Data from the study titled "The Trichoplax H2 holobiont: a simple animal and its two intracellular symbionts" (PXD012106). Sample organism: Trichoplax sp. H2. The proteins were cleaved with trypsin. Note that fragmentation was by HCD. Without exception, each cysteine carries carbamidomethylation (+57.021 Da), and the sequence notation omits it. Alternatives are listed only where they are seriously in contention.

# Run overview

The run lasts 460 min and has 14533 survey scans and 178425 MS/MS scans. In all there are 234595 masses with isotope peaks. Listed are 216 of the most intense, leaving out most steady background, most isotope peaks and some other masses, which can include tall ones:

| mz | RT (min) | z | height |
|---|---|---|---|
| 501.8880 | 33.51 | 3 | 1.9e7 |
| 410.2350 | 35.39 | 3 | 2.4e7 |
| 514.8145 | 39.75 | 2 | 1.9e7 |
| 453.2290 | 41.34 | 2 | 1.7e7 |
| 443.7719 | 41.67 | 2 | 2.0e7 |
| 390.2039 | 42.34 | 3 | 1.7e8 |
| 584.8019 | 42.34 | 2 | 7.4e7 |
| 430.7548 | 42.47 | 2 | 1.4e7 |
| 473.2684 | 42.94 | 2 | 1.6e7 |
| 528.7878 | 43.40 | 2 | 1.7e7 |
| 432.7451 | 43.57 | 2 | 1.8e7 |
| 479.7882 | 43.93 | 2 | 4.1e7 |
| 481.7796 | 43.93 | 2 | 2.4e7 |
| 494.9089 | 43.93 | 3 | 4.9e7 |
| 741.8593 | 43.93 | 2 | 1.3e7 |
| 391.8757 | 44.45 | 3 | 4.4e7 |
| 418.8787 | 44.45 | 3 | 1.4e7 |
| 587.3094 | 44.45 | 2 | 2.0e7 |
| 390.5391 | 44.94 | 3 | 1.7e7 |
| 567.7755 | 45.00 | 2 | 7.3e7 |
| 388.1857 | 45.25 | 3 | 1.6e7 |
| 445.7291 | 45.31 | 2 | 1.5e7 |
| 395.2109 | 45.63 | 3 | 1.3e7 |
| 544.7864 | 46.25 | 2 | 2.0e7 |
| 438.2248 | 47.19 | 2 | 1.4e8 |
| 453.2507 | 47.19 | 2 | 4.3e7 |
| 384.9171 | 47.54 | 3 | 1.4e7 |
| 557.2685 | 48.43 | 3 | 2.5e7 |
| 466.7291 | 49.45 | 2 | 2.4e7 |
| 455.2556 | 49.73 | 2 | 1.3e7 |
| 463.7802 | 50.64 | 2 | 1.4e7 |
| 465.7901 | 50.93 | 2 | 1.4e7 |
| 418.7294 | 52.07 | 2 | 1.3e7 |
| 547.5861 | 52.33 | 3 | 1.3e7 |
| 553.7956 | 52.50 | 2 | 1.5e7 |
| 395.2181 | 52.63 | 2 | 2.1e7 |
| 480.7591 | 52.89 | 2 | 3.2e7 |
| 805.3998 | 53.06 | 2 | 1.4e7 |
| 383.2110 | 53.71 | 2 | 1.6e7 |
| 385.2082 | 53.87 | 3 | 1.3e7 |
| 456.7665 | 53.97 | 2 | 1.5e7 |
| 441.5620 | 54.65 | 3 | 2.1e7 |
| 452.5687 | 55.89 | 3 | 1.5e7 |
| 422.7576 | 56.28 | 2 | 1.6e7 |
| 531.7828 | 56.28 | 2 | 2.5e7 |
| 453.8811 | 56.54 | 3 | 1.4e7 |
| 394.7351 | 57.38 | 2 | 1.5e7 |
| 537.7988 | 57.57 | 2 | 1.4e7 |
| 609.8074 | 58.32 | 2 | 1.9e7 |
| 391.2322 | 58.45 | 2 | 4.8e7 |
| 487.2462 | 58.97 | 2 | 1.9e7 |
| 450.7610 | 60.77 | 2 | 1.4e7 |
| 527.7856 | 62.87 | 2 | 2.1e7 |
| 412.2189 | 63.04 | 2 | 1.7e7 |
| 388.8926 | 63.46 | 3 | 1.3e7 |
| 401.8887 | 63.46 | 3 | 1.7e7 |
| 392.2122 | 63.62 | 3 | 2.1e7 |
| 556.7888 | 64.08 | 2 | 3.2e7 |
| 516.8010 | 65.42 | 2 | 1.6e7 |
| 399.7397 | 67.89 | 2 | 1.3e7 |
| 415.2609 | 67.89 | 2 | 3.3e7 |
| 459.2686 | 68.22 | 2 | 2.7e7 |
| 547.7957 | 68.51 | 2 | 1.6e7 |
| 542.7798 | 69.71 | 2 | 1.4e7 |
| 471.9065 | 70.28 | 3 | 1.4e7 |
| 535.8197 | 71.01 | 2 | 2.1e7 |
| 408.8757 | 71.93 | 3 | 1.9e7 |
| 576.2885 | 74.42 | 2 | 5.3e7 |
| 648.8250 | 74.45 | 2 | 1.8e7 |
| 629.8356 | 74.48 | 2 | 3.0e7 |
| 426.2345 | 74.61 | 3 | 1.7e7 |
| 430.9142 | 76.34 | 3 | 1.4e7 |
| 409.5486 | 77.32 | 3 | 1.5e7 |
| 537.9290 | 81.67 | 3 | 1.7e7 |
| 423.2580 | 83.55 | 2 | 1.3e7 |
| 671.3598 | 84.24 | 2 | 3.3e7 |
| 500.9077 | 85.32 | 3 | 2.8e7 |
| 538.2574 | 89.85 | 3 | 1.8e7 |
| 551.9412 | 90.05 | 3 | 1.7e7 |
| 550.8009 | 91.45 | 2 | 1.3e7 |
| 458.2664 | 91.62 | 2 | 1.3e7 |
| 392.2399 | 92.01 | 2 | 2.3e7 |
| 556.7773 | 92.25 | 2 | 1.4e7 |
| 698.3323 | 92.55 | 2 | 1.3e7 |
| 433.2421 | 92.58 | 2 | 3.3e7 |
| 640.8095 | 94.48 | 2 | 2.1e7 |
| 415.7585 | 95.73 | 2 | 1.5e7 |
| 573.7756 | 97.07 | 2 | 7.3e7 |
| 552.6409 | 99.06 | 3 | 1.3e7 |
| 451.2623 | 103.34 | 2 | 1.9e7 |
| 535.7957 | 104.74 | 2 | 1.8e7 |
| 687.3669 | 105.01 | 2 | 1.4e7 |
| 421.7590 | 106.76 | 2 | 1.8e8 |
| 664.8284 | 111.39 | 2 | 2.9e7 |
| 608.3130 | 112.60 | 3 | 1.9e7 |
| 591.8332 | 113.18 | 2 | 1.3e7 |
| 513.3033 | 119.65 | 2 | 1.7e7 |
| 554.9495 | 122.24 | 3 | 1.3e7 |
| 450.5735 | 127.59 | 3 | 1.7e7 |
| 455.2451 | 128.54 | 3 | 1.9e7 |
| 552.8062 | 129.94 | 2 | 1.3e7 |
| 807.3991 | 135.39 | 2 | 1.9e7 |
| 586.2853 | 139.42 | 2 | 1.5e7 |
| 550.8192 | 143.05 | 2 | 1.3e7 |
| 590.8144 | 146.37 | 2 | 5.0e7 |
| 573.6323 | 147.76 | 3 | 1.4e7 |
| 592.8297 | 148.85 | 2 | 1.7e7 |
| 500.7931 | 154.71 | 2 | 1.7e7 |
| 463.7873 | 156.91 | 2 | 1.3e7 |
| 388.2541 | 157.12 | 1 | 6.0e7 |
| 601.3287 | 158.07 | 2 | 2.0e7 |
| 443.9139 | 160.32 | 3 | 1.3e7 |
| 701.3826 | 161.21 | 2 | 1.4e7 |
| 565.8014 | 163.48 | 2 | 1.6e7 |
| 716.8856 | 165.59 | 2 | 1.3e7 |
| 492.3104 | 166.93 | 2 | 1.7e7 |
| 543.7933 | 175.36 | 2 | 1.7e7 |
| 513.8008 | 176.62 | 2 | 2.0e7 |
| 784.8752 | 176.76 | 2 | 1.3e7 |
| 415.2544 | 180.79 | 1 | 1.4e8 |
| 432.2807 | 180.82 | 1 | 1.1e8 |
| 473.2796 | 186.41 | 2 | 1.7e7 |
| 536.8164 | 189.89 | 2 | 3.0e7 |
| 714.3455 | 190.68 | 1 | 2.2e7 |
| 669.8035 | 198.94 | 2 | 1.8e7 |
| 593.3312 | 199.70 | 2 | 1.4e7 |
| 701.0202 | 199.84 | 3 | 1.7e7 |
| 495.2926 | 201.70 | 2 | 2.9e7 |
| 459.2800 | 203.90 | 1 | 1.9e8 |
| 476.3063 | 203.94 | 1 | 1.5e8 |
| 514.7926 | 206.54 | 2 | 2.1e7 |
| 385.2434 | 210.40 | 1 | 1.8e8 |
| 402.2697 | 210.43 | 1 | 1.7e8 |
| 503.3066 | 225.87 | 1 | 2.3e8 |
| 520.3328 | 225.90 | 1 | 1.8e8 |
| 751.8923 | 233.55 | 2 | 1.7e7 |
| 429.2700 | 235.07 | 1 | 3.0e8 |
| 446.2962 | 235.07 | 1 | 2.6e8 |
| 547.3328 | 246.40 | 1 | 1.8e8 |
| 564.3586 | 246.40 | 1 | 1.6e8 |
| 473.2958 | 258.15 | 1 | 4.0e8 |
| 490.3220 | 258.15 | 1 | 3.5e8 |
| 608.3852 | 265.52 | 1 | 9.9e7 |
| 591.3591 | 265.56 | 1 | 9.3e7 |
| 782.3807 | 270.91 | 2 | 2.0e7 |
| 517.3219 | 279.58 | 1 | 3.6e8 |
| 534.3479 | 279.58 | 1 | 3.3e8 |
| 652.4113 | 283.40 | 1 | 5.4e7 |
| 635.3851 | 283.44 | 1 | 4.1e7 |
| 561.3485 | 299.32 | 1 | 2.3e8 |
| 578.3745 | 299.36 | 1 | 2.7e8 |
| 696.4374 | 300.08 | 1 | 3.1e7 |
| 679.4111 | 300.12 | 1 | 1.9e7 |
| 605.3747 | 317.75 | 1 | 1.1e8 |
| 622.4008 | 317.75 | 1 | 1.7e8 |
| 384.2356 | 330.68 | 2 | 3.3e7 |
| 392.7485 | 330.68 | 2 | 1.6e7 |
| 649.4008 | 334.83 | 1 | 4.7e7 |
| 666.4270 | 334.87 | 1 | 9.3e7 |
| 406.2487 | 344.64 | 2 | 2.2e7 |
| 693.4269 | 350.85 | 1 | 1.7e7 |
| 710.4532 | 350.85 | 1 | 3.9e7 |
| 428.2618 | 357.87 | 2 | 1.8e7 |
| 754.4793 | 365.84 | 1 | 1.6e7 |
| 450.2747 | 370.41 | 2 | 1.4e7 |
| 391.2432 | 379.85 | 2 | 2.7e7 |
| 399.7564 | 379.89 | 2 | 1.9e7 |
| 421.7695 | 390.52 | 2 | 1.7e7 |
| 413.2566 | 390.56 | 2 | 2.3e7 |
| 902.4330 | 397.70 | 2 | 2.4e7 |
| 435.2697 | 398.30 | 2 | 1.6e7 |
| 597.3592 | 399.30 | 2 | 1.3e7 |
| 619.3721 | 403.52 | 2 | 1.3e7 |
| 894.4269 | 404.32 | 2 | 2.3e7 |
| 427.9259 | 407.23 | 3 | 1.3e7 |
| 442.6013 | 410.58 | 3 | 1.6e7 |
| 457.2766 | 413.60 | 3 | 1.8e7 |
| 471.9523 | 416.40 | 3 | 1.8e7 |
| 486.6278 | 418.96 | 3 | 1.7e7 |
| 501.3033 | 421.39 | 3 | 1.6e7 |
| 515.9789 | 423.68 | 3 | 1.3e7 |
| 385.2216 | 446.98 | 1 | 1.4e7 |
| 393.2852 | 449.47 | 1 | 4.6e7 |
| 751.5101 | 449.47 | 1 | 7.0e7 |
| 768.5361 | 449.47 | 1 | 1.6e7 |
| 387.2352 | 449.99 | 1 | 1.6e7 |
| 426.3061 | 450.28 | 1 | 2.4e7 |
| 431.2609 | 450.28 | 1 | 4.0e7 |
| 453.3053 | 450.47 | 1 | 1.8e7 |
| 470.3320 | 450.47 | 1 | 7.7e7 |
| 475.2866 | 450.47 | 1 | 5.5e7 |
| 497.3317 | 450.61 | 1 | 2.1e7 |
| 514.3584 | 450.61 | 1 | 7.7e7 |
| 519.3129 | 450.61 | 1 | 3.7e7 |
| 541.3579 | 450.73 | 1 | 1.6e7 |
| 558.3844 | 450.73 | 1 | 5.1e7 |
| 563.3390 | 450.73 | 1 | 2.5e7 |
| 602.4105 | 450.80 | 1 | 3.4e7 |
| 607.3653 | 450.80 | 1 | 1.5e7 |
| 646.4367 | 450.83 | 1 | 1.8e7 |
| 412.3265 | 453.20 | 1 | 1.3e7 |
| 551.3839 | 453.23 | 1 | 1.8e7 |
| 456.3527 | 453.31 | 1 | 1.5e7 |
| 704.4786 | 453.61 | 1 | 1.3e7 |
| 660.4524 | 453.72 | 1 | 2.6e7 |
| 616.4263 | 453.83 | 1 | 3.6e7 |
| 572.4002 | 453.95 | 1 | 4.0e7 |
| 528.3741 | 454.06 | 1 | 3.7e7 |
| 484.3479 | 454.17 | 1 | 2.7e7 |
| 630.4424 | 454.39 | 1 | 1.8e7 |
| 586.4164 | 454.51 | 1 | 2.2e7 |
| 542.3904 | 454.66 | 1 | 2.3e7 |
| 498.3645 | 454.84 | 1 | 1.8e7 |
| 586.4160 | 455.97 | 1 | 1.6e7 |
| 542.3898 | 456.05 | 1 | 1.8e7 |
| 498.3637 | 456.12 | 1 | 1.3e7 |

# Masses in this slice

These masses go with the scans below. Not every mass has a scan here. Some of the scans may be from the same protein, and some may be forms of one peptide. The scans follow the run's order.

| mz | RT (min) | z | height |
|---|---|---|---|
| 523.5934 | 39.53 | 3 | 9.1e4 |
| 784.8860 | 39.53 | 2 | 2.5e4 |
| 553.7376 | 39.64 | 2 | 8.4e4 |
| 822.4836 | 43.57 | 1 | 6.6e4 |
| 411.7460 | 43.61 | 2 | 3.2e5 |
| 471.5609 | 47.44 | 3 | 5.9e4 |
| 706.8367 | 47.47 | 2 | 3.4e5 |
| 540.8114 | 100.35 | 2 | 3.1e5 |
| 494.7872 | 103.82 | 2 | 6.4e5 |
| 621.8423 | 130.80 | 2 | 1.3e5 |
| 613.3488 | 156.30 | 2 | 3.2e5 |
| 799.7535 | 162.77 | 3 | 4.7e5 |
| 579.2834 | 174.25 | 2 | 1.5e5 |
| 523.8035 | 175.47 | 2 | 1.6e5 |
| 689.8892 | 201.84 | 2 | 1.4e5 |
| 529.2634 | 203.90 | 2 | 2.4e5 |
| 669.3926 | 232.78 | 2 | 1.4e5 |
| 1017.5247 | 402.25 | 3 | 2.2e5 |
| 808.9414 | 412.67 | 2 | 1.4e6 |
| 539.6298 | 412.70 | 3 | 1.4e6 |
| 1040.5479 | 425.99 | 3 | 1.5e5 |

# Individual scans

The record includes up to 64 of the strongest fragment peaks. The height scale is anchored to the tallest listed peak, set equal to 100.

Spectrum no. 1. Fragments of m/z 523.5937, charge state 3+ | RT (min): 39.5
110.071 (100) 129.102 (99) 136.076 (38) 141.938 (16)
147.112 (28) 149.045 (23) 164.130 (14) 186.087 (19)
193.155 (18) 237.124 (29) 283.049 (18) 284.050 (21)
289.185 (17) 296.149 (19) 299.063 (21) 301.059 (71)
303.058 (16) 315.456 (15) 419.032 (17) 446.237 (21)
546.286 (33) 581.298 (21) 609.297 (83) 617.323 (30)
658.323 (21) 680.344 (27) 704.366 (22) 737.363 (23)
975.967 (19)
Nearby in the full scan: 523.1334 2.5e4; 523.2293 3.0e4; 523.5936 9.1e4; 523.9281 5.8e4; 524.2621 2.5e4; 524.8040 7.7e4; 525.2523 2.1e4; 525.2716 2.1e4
Peaks accounted for: 147.112 -> y(1) | 289.185 -> y(3) | 546.286 -> y(6) | 617.323 -> y(7) | 704.366 -> y(8) | 446.237 -> b(4) | 609.297 -> b(5) | 680.344 -> b(6) | 737.363 -> b(7) | 129.102 -> y(1)-H2O | 296.149 -> b(5)-H2O++ | 581.298 -> a(5) | 136.076 -> immonium Y
Possible identities:
#1 RSTTYAGQSAGEAAAK - very strong

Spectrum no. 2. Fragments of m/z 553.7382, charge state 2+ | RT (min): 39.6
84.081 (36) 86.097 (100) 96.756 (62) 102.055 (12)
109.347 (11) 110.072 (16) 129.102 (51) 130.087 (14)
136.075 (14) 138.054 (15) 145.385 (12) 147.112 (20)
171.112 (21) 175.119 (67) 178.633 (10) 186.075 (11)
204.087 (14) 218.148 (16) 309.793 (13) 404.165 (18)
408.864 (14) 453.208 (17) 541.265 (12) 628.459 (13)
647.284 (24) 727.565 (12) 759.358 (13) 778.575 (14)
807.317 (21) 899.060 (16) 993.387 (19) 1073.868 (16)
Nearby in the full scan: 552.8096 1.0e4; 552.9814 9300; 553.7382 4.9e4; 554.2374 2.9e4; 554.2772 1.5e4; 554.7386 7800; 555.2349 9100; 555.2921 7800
Peaks accounted for: 175.119 -> y(1) | 453.208 -> y(3) | 647.284 -> y(5) | 807.317 -> y(6) | 404.165 -> y(6)++ | 993.387 -> y(8) | 171.112 -> b(2) | 86.097 -> immonium L/I | 102.055 -> immonium E | 110.072 -> immonium H | 136.075 -> immonium Y
Possible identities:
#1 LGECGHYDR - very strong

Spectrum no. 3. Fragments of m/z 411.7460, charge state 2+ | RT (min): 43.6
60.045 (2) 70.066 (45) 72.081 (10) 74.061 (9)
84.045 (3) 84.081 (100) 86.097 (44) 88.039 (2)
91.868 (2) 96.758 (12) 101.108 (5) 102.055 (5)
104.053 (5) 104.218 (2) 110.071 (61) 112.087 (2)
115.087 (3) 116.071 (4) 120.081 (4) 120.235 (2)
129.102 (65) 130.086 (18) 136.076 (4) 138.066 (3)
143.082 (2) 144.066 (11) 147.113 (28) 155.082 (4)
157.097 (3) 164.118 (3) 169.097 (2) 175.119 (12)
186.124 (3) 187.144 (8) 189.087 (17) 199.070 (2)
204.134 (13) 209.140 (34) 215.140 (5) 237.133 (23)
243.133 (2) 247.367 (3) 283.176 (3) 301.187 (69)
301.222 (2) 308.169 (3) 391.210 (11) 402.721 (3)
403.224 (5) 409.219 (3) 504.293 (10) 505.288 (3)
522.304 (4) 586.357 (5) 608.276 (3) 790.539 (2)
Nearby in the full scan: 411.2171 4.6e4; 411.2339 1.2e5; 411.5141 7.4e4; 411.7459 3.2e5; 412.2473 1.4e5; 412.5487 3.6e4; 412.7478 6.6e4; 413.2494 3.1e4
Peaks accounted for: 147.113 -> y(1) | 204.134 -> y(2) | 301.187 -> y(3) | 586.357 -> y(6) | 237.133 -> b(2) | 308.169 -> b(3) | 409.219 -> b(4) | 522.304 -> b(5) | 129.102 -> y(1)-H2O | 130.086 -> y(1)-NH3 | 186.124 -> y(2)-H2O | 283.176 -> y(3)-H2O | 391.210 -> b(4)-H2O | 504.293 -> b(5)-H2O | 209.140 -> a(2) | 155.082 -> internal PG | 187.144 -> internal TI-CO | 215.140 -> internal TI | 70.066 -> immonium P | 72.081 -> immonium V | 74.061 -> immonium T | 84.081 -> immonium K-NH3 | 86.097 -> immonium L/I | 101.108 -> immonium K | 110.071 -> immonium H
Possible identities:
#1 HVATIPGK - very strong

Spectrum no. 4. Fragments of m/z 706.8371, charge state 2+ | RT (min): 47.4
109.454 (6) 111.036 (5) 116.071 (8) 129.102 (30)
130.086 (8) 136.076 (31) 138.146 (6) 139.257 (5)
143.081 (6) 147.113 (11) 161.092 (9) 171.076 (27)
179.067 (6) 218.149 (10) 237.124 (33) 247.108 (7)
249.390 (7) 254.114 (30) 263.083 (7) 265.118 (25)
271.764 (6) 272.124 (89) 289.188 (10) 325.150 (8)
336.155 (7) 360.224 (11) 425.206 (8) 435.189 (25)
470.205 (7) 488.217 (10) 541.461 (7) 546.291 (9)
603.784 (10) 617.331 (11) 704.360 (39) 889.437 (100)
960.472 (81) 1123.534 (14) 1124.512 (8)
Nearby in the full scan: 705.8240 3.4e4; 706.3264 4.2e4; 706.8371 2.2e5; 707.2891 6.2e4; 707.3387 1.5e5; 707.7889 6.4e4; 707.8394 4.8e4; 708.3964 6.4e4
Against scan 1, the neutral mass is about 156.10 Da lighter. Recurring here: that scan's y(1), y(3), y(6), y(7) and y(8).
Peaks accounted for: 147.113 -> y(1) | 218.149 -> y(2) | 289.188 -> y(3) | 360.224 -> y(4) | 546.291 -> y(6) | 617.331 -> y(7) | 704.360 -> y(8) | 889.437 -> y(10) | 960.472 -> y(11) | 1123.534 -> y(12) | 129.102 -> y(1)-H2O | 130.086 -> y(1)-NH3 | 603.784 -> y(13)-H2O++ | 171.076 -> b(2)-H2O | 272.124 -> b(3)-H2O | 435.189 -> b(4)-H2O | 161.092 -> a(2) | 143.081 -> internal AA | 237.124 -> internal TY-CO | 247.108 -> internal TY-H2O | 265.118 -> internal TY | 336.155 -> internal TYA | 136.076 -> immonium Y
Possible identities:
#1 STTYAGQSAGEAAAK - very strong

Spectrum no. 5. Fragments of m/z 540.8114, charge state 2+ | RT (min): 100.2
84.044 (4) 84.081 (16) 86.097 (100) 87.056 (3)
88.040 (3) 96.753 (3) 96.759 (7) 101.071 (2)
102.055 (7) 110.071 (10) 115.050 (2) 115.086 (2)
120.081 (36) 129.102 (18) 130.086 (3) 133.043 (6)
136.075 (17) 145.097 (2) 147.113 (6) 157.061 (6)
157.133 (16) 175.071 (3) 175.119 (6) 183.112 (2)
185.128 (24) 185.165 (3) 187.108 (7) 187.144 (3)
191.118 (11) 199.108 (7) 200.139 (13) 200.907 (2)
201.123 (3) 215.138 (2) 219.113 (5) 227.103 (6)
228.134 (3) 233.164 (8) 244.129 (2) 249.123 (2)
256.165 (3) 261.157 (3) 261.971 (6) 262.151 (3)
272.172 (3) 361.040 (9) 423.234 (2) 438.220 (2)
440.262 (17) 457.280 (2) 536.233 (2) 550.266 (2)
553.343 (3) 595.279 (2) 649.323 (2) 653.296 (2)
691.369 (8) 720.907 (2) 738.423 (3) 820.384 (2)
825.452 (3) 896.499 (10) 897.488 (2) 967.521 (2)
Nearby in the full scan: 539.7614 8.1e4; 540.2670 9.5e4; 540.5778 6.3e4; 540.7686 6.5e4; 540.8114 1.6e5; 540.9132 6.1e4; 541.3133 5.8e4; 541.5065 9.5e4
Peaks accounted for: 175.119 -> y(1) | 272.172 -> y(2) | 440.262 -> y(4) | 553.343 -> y(5) | 825.452 -> y(8) | 896.499 -> y(9) | 967.521 -> y(10) | 185.128 -> b(2) | 256.165 -> b(3) | 738.423 -> b(8) | 423.234 -> y(4)-NH3 | 157.133 -> a(2) | 84.044 -> immonium Q-NH3 | 86.097 -> immonium L/I | 101.071 -> immonium Q
Possible identities:
#1 IAASGQLPAPR - very strong

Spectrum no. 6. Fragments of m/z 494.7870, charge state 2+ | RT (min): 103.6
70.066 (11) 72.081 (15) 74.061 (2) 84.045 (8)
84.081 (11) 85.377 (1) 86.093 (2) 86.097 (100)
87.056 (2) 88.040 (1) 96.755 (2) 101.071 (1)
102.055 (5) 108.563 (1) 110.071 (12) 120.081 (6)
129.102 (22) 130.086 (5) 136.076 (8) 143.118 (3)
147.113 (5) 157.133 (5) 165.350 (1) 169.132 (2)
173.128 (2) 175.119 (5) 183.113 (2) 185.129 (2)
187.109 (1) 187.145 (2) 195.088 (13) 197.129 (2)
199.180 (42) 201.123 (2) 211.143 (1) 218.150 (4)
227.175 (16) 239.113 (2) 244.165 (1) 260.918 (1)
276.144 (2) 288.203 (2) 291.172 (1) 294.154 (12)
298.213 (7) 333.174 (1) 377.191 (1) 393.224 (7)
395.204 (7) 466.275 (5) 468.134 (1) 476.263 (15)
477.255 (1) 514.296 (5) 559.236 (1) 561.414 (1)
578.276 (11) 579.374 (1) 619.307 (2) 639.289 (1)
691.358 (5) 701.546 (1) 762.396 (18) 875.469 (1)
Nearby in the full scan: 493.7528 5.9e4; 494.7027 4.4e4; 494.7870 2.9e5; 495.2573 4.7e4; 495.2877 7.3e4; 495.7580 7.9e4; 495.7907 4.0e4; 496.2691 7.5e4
Peaks accounted for: 147.113 -> y(1) | 218.150 -> y(2) | 333.174 -> y(3) | 578.276 -> y(6) | 691.358 -> y(7) | 762.396 -> y(8) | 875.469 -> y(9) | 227.175 -> b(2) | 298.213 -> b(3) | 129.102 -> y(1)-H2O | 130.086 -> y(1)-NH3 | 201.123 -> y(2)-NH3 | 199.180 -> a(2) | 157.133 -> internal IA-CO | 185.129 -> internal IA | 74.061 -> immonium T | 84.081 -> immonium K-NH3 | 86.097 -> immonium L/I | 88.040 -> immonium D
Possible identities:
#1 IIALTGSDAK - very strong

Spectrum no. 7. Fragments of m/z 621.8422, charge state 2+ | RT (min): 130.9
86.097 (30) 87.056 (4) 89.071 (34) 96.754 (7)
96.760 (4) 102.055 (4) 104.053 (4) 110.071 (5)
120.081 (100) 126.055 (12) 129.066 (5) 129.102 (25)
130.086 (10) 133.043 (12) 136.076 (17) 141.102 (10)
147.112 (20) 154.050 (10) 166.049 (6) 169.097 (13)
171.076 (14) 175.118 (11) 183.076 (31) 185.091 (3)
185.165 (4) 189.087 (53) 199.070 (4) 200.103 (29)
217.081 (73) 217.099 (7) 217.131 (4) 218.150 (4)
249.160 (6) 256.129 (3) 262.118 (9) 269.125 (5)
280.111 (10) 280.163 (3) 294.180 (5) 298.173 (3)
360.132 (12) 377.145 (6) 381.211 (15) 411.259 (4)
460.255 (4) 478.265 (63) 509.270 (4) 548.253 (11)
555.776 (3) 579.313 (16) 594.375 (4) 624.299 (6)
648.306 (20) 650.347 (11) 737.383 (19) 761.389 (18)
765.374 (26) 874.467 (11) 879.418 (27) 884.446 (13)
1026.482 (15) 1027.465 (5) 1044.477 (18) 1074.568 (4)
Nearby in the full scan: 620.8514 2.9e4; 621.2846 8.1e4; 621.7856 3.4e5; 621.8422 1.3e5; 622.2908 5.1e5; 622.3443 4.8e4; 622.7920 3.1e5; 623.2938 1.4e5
Peaks accounted for: 175.118 -> y(1) | 648.306 -> y(6) | 761.389 -> y(7) | 874.467 -> y(8) | 169.097 -> b(2) | 256.129 -> b(3) | 141.102 -> a(2) | 86.097 -> immonium L/I | 87.056 -> immonium N
Possible identities:
#1 APSLLISQNSGR - strong

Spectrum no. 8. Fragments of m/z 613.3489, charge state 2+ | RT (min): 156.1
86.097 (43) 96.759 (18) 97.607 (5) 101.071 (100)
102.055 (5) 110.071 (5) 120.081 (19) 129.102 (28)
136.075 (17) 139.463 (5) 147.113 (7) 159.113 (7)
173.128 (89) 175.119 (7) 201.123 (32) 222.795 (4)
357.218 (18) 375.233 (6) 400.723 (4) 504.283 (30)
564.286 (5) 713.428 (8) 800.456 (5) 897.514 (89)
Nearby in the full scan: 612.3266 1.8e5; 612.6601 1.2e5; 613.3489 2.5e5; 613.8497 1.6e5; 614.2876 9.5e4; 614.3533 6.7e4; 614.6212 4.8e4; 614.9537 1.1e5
Peaks accounted for: 175.119 -> y(1) | 375.233 -> y(3) | 713.428 -> y(6) | 357.218 -> y(6)++ | 800.456 -> y(7) | 897.514 -> y(8) | 201.123 -> b(2) | 504.283 -> y(9)-H2O++ | 173.128 -> a(2) | 86.097 -> immonium L/I | 101.071 -> immonium Q
Possible identities:
#1 SLQPSPQLLSR - very strong

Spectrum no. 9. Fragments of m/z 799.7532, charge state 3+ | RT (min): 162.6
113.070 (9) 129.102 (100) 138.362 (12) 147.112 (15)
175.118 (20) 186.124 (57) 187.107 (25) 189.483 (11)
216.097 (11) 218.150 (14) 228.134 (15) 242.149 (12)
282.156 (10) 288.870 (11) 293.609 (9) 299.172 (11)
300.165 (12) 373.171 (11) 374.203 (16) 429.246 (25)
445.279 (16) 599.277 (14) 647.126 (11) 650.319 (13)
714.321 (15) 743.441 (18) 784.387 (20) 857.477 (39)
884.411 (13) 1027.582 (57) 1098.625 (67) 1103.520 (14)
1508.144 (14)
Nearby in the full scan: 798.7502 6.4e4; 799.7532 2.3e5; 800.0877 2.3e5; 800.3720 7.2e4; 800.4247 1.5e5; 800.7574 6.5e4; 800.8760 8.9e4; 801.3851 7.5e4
Peaks accounted for: 147.112 -> y(1) | 218.150 -> y(2) | 445.279 -> y(4) | 743.441 -> y(7) | 857.477 -> y(8) | 429.246 -> y(8)++ | 1027.582 -> y(10) | 1098.625 -> y(11) | 300.165 -> b(4) | 784.387 -> b(9) | 650.319 -> b(15)++ | 129.102 -> y(1)-H2O | 282.156 -> b(4)-H2O | 186.124 -> internal GK | 216.097 -> internal TN | 228.134 -> internal LN | 242.149 -> internal AGL | 299.172 -> internal NAL
Possible identities:
#1 GGGKPTSAQGSGTNVAGLNNALNLAK - strong

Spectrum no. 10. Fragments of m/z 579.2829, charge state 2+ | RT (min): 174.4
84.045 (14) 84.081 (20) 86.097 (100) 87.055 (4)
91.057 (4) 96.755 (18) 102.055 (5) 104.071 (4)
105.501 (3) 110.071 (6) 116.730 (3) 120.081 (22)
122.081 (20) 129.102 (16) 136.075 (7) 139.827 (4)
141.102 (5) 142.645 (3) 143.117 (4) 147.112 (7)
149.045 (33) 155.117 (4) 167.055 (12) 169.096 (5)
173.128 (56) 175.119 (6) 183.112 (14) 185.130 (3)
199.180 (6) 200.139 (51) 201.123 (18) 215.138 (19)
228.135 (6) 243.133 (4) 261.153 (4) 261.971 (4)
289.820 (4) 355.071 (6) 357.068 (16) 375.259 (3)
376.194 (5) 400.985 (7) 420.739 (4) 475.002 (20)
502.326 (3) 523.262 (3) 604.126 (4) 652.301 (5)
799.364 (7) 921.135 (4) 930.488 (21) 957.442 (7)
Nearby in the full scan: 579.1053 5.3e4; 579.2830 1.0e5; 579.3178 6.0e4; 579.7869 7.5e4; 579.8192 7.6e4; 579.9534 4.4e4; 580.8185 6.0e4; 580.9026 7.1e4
Peaks accounted for: 175.119 -> y(1) | 376.194 -> y(4) | 523.262 -> y(5) | 652.301 -> y(6) | 957.442 -> y(9) | 201.123 -> b(2) | 183.112 -> b(2)-H2O | 173.128 -> a(2) | 84.045 -> immonium E-H2O | 86.097 -> immonium L/I | 102.055 -> immonium E | 120.081 -> immonium F
Possible identities:
#1 SLGTFEFGGSR - very strong

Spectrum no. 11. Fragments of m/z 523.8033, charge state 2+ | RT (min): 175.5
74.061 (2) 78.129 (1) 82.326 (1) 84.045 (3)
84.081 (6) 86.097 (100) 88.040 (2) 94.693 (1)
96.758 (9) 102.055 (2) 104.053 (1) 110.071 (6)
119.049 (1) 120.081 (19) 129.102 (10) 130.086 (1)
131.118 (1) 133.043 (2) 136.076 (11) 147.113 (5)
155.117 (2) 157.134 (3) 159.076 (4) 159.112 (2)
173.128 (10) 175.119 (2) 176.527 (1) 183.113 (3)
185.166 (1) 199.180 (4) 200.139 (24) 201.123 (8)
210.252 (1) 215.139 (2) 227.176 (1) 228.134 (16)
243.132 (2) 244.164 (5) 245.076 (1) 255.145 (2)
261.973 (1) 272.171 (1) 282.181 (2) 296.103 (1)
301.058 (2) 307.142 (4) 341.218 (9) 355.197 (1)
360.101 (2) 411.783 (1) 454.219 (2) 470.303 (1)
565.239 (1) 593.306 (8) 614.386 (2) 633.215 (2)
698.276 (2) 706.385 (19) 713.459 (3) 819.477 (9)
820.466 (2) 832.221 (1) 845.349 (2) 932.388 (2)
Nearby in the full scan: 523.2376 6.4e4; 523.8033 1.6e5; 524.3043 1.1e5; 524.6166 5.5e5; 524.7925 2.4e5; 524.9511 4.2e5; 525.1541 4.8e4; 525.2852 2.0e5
Peaks accounted for: 175.119 -> y(1) | 272.171 -> y(2) | 593.306 -> y(5) | 706.385 -> y(6) | 819.477 -> y(7) | 228.134 -> b(2) | 341.218 -> b(3) | 255.145 -> y(2)-NH3 | 200.139 -> a(2) | 159.076 -> internal SA | 173.128 -> internal LS-CO | 183.113 -> internal LS-H2O | 199.180 -> internal LI-CO | 201.123 -> internal LS | 227.176 -> internal LI | 86.097 -> immonium L/I | 136.076 -> immonium Y
Possible identities:
#1 NLILSAYPR - very strong

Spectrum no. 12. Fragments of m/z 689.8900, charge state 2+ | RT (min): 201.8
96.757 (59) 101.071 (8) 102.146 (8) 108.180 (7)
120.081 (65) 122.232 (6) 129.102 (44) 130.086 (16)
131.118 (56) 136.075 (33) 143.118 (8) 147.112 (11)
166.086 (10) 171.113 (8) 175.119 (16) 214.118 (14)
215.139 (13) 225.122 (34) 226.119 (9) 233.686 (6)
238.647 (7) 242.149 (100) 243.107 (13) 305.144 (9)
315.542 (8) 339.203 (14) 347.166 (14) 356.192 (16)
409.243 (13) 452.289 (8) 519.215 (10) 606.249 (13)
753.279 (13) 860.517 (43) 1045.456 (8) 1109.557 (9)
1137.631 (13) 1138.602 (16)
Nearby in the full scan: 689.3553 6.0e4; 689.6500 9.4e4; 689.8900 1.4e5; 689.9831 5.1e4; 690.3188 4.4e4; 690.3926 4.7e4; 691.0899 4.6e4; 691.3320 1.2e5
Peaks accounted for: 147.112 -> y(1) | 409.243 -> y(3) | 860.517 -> y(7) | 1137.631 -> y(9) | 242.149 -> b(2) | 356.192 -> b(3) | 129.102 -> y(1)-H2O | 130.086 -> y(1)-NH3 | 225.122 -> b(2)-NH3 | 339.203 -> internal PQL | 452.289 -> internal PQLI | 101.071 -> immonium Q | 136.075 -> immonium Y
Possible identities:
#1 IQNYPQLIVYK - very strong

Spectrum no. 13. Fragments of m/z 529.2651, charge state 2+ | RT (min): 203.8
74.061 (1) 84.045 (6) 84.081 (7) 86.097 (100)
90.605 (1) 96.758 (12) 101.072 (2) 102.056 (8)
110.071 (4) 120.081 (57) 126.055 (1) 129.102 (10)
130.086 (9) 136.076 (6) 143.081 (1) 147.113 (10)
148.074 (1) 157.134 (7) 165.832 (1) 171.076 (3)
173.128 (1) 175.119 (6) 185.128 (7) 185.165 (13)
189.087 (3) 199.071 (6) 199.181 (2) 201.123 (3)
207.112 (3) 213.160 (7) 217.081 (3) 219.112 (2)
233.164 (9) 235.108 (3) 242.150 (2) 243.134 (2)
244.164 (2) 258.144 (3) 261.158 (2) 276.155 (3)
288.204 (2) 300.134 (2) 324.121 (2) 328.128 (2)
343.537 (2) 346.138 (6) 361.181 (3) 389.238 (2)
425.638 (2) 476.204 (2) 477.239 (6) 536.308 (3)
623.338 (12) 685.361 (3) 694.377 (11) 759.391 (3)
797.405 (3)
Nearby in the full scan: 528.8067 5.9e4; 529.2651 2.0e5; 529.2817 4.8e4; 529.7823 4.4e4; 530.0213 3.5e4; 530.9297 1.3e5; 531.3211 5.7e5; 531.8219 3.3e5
Peaks accounted for: 147.113 -> y(1) | 276.155 -> y(2) | 389.238 -> y(3) | 536.308 -> y(4) | 623.338 -> y(5) | 694.377 -> y(6) | 217.081 -> b(2) | 129.102 -> y(1)-H2O | 130.086 -> y(1)-NH3 | 258.144 -> y(2)-H2O | 199.071 -> b(2)-H2O | 346.138 -> b(3)-H2O | 102.056 -> a(1) | 189.087 -> a(2) | 207.112 -> internal SF-CO | 219.112 -> internal FA | 233.164 -> internal FL-CO | 235.108 -> internal SF | 243.134 -> internal LE | 261.158 -> internal FL | 84.045 -> immonium E-H2O | 84.081 -> immonium K-NH3 | 86.097 -> immonium L/I | 120.081 -> immonium F
Possible identities:
#1 ESFASFLEK - very strong

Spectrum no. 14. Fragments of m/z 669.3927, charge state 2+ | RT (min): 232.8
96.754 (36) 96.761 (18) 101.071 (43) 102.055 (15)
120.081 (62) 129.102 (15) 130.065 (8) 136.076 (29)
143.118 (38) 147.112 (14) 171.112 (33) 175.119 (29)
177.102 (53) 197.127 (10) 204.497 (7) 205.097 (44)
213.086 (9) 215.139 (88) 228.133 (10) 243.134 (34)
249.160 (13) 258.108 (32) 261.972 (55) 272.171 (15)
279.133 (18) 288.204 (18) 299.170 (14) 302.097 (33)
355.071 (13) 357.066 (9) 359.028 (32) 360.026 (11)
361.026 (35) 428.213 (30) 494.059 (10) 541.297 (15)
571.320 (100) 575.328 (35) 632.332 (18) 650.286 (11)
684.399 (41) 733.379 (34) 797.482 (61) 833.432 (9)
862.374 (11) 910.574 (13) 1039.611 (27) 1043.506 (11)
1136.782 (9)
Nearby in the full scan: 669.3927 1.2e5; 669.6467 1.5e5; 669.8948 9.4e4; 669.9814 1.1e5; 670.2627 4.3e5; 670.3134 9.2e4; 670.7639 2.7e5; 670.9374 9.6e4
Peaks accounted for: 175.119 -> y(1) | 571.320 -> y(5) | 684.399 -> y(6) | 797.482 -> y(7) | 910.574 -> y(8) | 1039.611 -> y(9) | 171.112 -> b(2) | 299.170 -> b(3) | 428.213 -> b(4) | 541.297 -> b(5) | 575.328 -> y(10)-H2O++ | 143.118 -> a(2) | 101.071 -> immonium Q | 102.055 -> immonium E
Possible identities:
#1 AVQELLLPVAER - very strong

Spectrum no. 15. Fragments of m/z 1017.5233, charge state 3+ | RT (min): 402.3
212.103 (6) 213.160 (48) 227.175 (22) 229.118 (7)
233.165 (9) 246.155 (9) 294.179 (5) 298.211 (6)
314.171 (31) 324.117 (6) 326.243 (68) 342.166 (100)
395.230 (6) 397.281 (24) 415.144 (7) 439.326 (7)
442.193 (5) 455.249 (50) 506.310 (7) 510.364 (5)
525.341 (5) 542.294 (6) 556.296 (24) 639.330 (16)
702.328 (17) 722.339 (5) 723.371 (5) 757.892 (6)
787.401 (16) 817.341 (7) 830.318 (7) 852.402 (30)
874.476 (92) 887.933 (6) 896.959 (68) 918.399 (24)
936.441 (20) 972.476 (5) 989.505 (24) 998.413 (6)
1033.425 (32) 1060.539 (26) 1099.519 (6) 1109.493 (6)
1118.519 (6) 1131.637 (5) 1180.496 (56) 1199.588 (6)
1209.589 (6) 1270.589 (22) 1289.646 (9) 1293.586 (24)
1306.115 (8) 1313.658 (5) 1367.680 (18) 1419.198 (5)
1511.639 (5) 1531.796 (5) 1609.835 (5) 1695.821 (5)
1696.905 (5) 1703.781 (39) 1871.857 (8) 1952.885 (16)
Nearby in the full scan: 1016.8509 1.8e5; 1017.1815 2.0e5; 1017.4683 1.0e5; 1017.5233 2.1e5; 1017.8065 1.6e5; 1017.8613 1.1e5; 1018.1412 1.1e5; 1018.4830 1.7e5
Peaks accounted for: 294.179 -> y(2) | 395.230 -> y(3) | 542.294 -> y(4) | 702.328 -> y(5) | 918.399 -> y(7) | 1033.425 -> y(8) | 1180.496 -> y(9) | 1293.586 -> y(10) | 213.160 -> b(2) | 326.243 -> b(3) | 439.326 -> b(4) | 510.364 -> b(5) | 298.211 -> internal LLA
Possible identities:
#1 VILLAGATTEKPLDDAFIFDTDCFTFK isolated at M+2 - strong

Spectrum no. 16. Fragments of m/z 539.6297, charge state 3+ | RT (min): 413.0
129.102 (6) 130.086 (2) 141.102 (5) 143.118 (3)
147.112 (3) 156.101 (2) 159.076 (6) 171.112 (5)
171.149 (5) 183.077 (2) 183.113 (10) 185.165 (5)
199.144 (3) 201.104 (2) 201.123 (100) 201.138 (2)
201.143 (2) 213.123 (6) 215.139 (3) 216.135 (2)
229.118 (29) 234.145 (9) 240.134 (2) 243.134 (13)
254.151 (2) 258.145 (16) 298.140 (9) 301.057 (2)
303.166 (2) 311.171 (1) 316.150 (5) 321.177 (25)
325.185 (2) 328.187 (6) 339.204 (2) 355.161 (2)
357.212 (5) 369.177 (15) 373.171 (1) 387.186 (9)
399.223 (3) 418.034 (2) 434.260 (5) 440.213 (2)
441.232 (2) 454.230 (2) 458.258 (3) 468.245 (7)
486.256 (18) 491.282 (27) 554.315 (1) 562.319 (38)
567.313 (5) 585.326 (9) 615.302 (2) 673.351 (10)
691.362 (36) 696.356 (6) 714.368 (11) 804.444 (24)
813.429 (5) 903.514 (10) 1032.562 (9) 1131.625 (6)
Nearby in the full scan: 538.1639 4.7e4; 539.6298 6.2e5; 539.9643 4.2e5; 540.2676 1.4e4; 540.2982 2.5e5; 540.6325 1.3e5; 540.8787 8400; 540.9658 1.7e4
Peaks accounted for: 147.112 -> y(1) | 234.145 -> y(2) | 321.177 -> y(3) | 434.260 -> y(4) | 491.282 -> y(5) | 562.319 -> y(6) | 691.362 -> y(7) | 804.444 -> y(8) | 903.514 -> y(9) | 1032.562 -> y(10) | 1131.625 -> y(11) | 229.118 -> b(2) | 316.150 -> b(3) | 387.186 -> b(4) | 486.256 -> b(5) | 585.326 -> b(6) | 714.368 -> b(7) | 813.429 -> b(8) | 129.102 -> y(1)-H2O | 130.086 -> y(1)-NH3 | 216.135 -> y(2)-H2O | 303.166 -> y(3)-H2O | 673.351 -> y(7)-H2O | 298.140 -> b(3)-H2O | 369.177 -> b(4)-H2O | 468.245 -> b(5)-H2O | 567.313 -> b(6)-H2O | 696.356 -> b(7)-H2O | 201.123 -> a(2) | 458.258 -> a(5) | 143.118 -> internal AV-CO | 159.076 -> internal SA | 171.112 -> internal AV | 171.149 -> internal VV-CO | 199.144 -> internal VV | 215.139 -> internal LE-CO | 240.134 -> internal SAV-H2O | 243.134 -> internal LE | 258.145 -> internal SAV | 328.187 -> internal VVE | 357.212 -> internal SAVV | 399.223 -> internal AVVE
Possible identities:
#1 DLSAVVEVLEAGLSSK - very strong

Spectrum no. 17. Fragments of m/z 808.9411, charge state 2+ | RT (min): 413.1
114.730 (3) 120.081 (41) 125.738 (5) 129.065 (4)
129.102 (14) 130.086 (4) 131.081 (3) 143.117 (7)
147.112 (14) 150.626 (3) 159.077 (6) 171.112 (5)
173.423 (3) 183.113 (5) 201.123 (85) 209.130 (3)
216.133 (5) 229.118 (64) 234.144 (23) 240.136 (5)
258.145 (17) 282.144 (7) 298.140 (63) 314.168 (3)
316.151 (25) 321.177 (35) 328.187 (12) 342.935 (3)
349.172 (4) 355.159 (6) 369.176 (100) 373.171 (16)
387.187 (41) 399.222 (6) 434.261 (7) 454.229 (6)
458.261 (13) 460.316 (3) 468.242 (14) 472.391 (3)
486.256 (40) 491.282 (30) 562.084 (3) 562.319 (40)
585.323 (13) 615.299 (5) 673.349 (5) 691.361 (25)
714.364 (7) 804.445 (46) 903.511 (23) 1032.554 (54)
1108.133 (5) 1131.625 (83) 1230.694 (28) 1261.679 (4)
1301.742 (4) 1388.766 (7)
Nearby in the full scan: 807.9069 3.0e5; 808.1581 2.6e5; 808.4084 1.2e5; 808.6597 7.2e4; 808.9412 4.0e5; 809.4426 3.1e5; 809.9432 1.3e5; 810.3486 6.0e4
Same neutral mass as scan 16, in a different charge state and at about the same time. The peaks in common include scan 16's y(4), y(5), y(6), y(7), y(8), y(9), y(10) and y(11).
Peaks accounted for: 147.112 -> y(1) | 234.144 -> y(2) | 321.177 -> y(3) | 434.261 -> y(4) | 491.282 -> y(5) | 562.319 -> y(6) | 691.361 -> y(7) | 804.445 -> y(8) | 903.511 -> y(9) | 1032.554 -> y(10) | 1131.625 -> y(11) | 1230.694 -> y(12) | 1301.742 -> y(13) | 1388.766 -> y(14) | 229.118 -> b(2) | 316.151 -> b(3) | 387.187 -> b(4) | 486.256 -> b(5) | 585.323 -> b(6) | 714.364 -> b(7) | 129.102 -> y(1)-H2O | 130.086 -> y(1)-NH3 | 216.133 -> y(2)-H2O | 673.349 -> y(7)-H2O | 298.140 -> b(3)-H2O | 369.176 -> b(4)-H2O | 468.242 -> b(5)-H2O | 201.123 -> a(2) | 458.261 -> a(5) | 129.065 -> internal AG | 131.081 -> internal SA-CO | 143.117 -> internal AV-CO | 159.077 -> internal SA | 171.112 -> internal AV | 240.136 -> internal SAV-H2O | 258.145 -> internal SAV | 314.168 -> internal LEA | 328.187 -> internal VVE | 399.222 -> internal AVVE
Possible identities:
#1 DLSAVVEVLEAGLSSK - very strong

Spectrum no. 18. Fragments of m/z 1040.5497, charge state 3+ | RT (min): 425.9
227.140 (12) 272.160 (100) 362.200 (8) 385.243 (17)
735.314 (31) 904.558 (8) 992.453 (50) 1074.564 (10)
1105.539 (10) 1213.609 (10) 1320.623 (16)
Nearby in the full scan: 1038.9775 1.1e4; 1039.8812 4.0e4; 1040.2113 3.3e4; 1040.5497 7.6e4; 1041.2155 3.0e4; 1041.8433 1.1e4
Peaks accounted for: 362.200 -> y(3) | 735.314 -> y(6) | 992.453 -> y(9) | 1105.539 -> y(10) | 1320.623 -> y(12) | 272.160 -> b(3) | 385.243 -> b(4) | 1213.609 -> b(12)-H2O
Possible identities:
#1 SAILPTDTVTTMLIVLQSQLGSIDEENTK isolated at M+2 - strong

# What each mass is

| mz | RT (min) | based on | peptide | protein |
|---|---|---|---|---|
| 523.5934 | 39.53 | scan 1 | RSTTYAGQSAGEAAAK | Ribosomal protein S11 (B3RSE2) |
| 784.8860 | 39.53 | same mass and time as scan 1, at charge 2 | RSTTYAGQSAGEAAAK | Ribosomal protein S11 (B3RSE2) |
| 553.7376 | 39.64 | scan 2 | LGECGHYDR | CCR4-NOT transcription complex subunit 1 (B3RV73) |
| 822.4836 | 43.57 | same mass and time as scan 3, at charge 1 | HVATIPGK | mRNA-capping enzyme (B3S2B7) |
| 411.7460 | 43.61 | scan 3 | HVATIPGK | mRNA-capping enzyme (B3S2B7) |
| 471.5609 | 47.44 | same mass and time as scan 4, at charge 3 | STTYAGQSAGEAAAK | Ribosomal protein S11 (B3RSE2) |
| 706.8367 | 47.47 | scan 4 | STTYAGQSAGEAAAK | Ribosomal protein S11 (B3RSE2) |
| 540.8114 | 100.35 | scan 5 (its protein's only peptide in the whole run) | IAASGQLPAPR | Rab9 effector protein with kelch motifs (B3S2Y0) (rests on one peptide) |
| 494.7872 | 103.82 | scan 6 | IIALTGSDAK | Alanine--tRNA ligase (B3RVT0) |
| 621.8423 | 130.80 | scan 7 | APSLLISQNSGR | CCR4-NOT transcription complex subunit 1 (B3RV73) |
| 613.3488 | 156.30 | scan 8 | SLQPSPQLLSR | CCR4-NOT transcription complex subunit 1 (B3RV73) |
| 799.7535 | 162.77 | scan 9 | GGGKPTSAQGSGTNVAGLNNALNLAK | Alanine--tRNA ligase (B3RVT0) |
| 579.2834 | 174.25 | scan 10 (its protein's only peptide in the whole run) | SLGTFEFGGSR | NtA domain-containing protein (B3RN45) (rests on one peptide) |
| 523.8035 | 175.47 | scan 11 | NLILSAYPR | CCR4-NOT transcription complex subunit 1 (B3RV73) |
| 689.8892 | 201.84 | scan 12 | IQNYPQLIVYK | Thioredoxin domain-containing protein (B3RIS1) |
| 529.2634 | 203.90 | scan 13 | ESFASFLEK | Thioredoxin domain-containing protein (B3RIS1) |
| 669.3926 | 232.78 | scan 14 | AVQELLLPVAER | CCR4-NOT transcription complex subunit 1 (B3RV73) |
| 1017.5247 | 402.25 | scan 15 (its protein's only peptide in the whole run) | VILLAGATTEKPLDDAFIFDTDCFTFK isolated at M+2 | Rab9 effector protein with kelch motifs (B3S2Y0) (rests on one peptide) |
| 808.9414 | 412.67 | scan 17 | DLSAVVEVLEAGLSSK | Alanine--tRNA ligase (B3RVT0) |
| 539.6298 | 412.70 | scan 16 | DLSAVVEVLEAGLSSK | Alanine--tRNA ligase (B3RVT0) |
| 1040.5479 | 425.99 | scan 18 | SAILPTDTVTTMLIVLQSQLGSIDEENTK isolated at M+2 | CCR4-NOT transcription complex subunit 1 (B3RV73) |

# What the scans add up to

- Scans 1 and 4: 2 peptides of Ribosomal protein S11 (TRIADDRAFT_54565, B3RSE2, Trichoplax adhaerens). These scans cover residues 98-113 of its 138 residues.
- Scans 2, 7, 8, 11, 14 and 18: 6 peptides of CCR4-NOT transcription complex subunit 1 (TRIADDRAFT_23606, B3RV73, Trichoplax adhaerens). These scans cover residues 104-114, 456-464, 620-631, 636-664, 1276-1287 and 1986-1994 of its 2242 residues.
- Scans 5 and 15: 2 peptides of Rab9 effector protein with kelch motifs (TRIADDRAFT_58524, B3S2Y0, Trichoplax adhaerens). These scans cover residues 50-76 and 127-137 of its 345 residues.
- Scans 6, 9, 16 and 17: 3 peptides of Alanine--tRNA ligase (TRIADDRAFT_23916, B3RVT0, Trichoplax adhaerens). These scans cover residues 749-758, 848-863 and 925-950 of its 959 residues.
- Scans 12 and 13: 2 peptides of Thioredoxin domain-containing protein (TRIADDRAFT_63562, B3RIS1, Trichoplax adhaerens). These scans cover residues 195-205 and 314-322 of its 408 residues.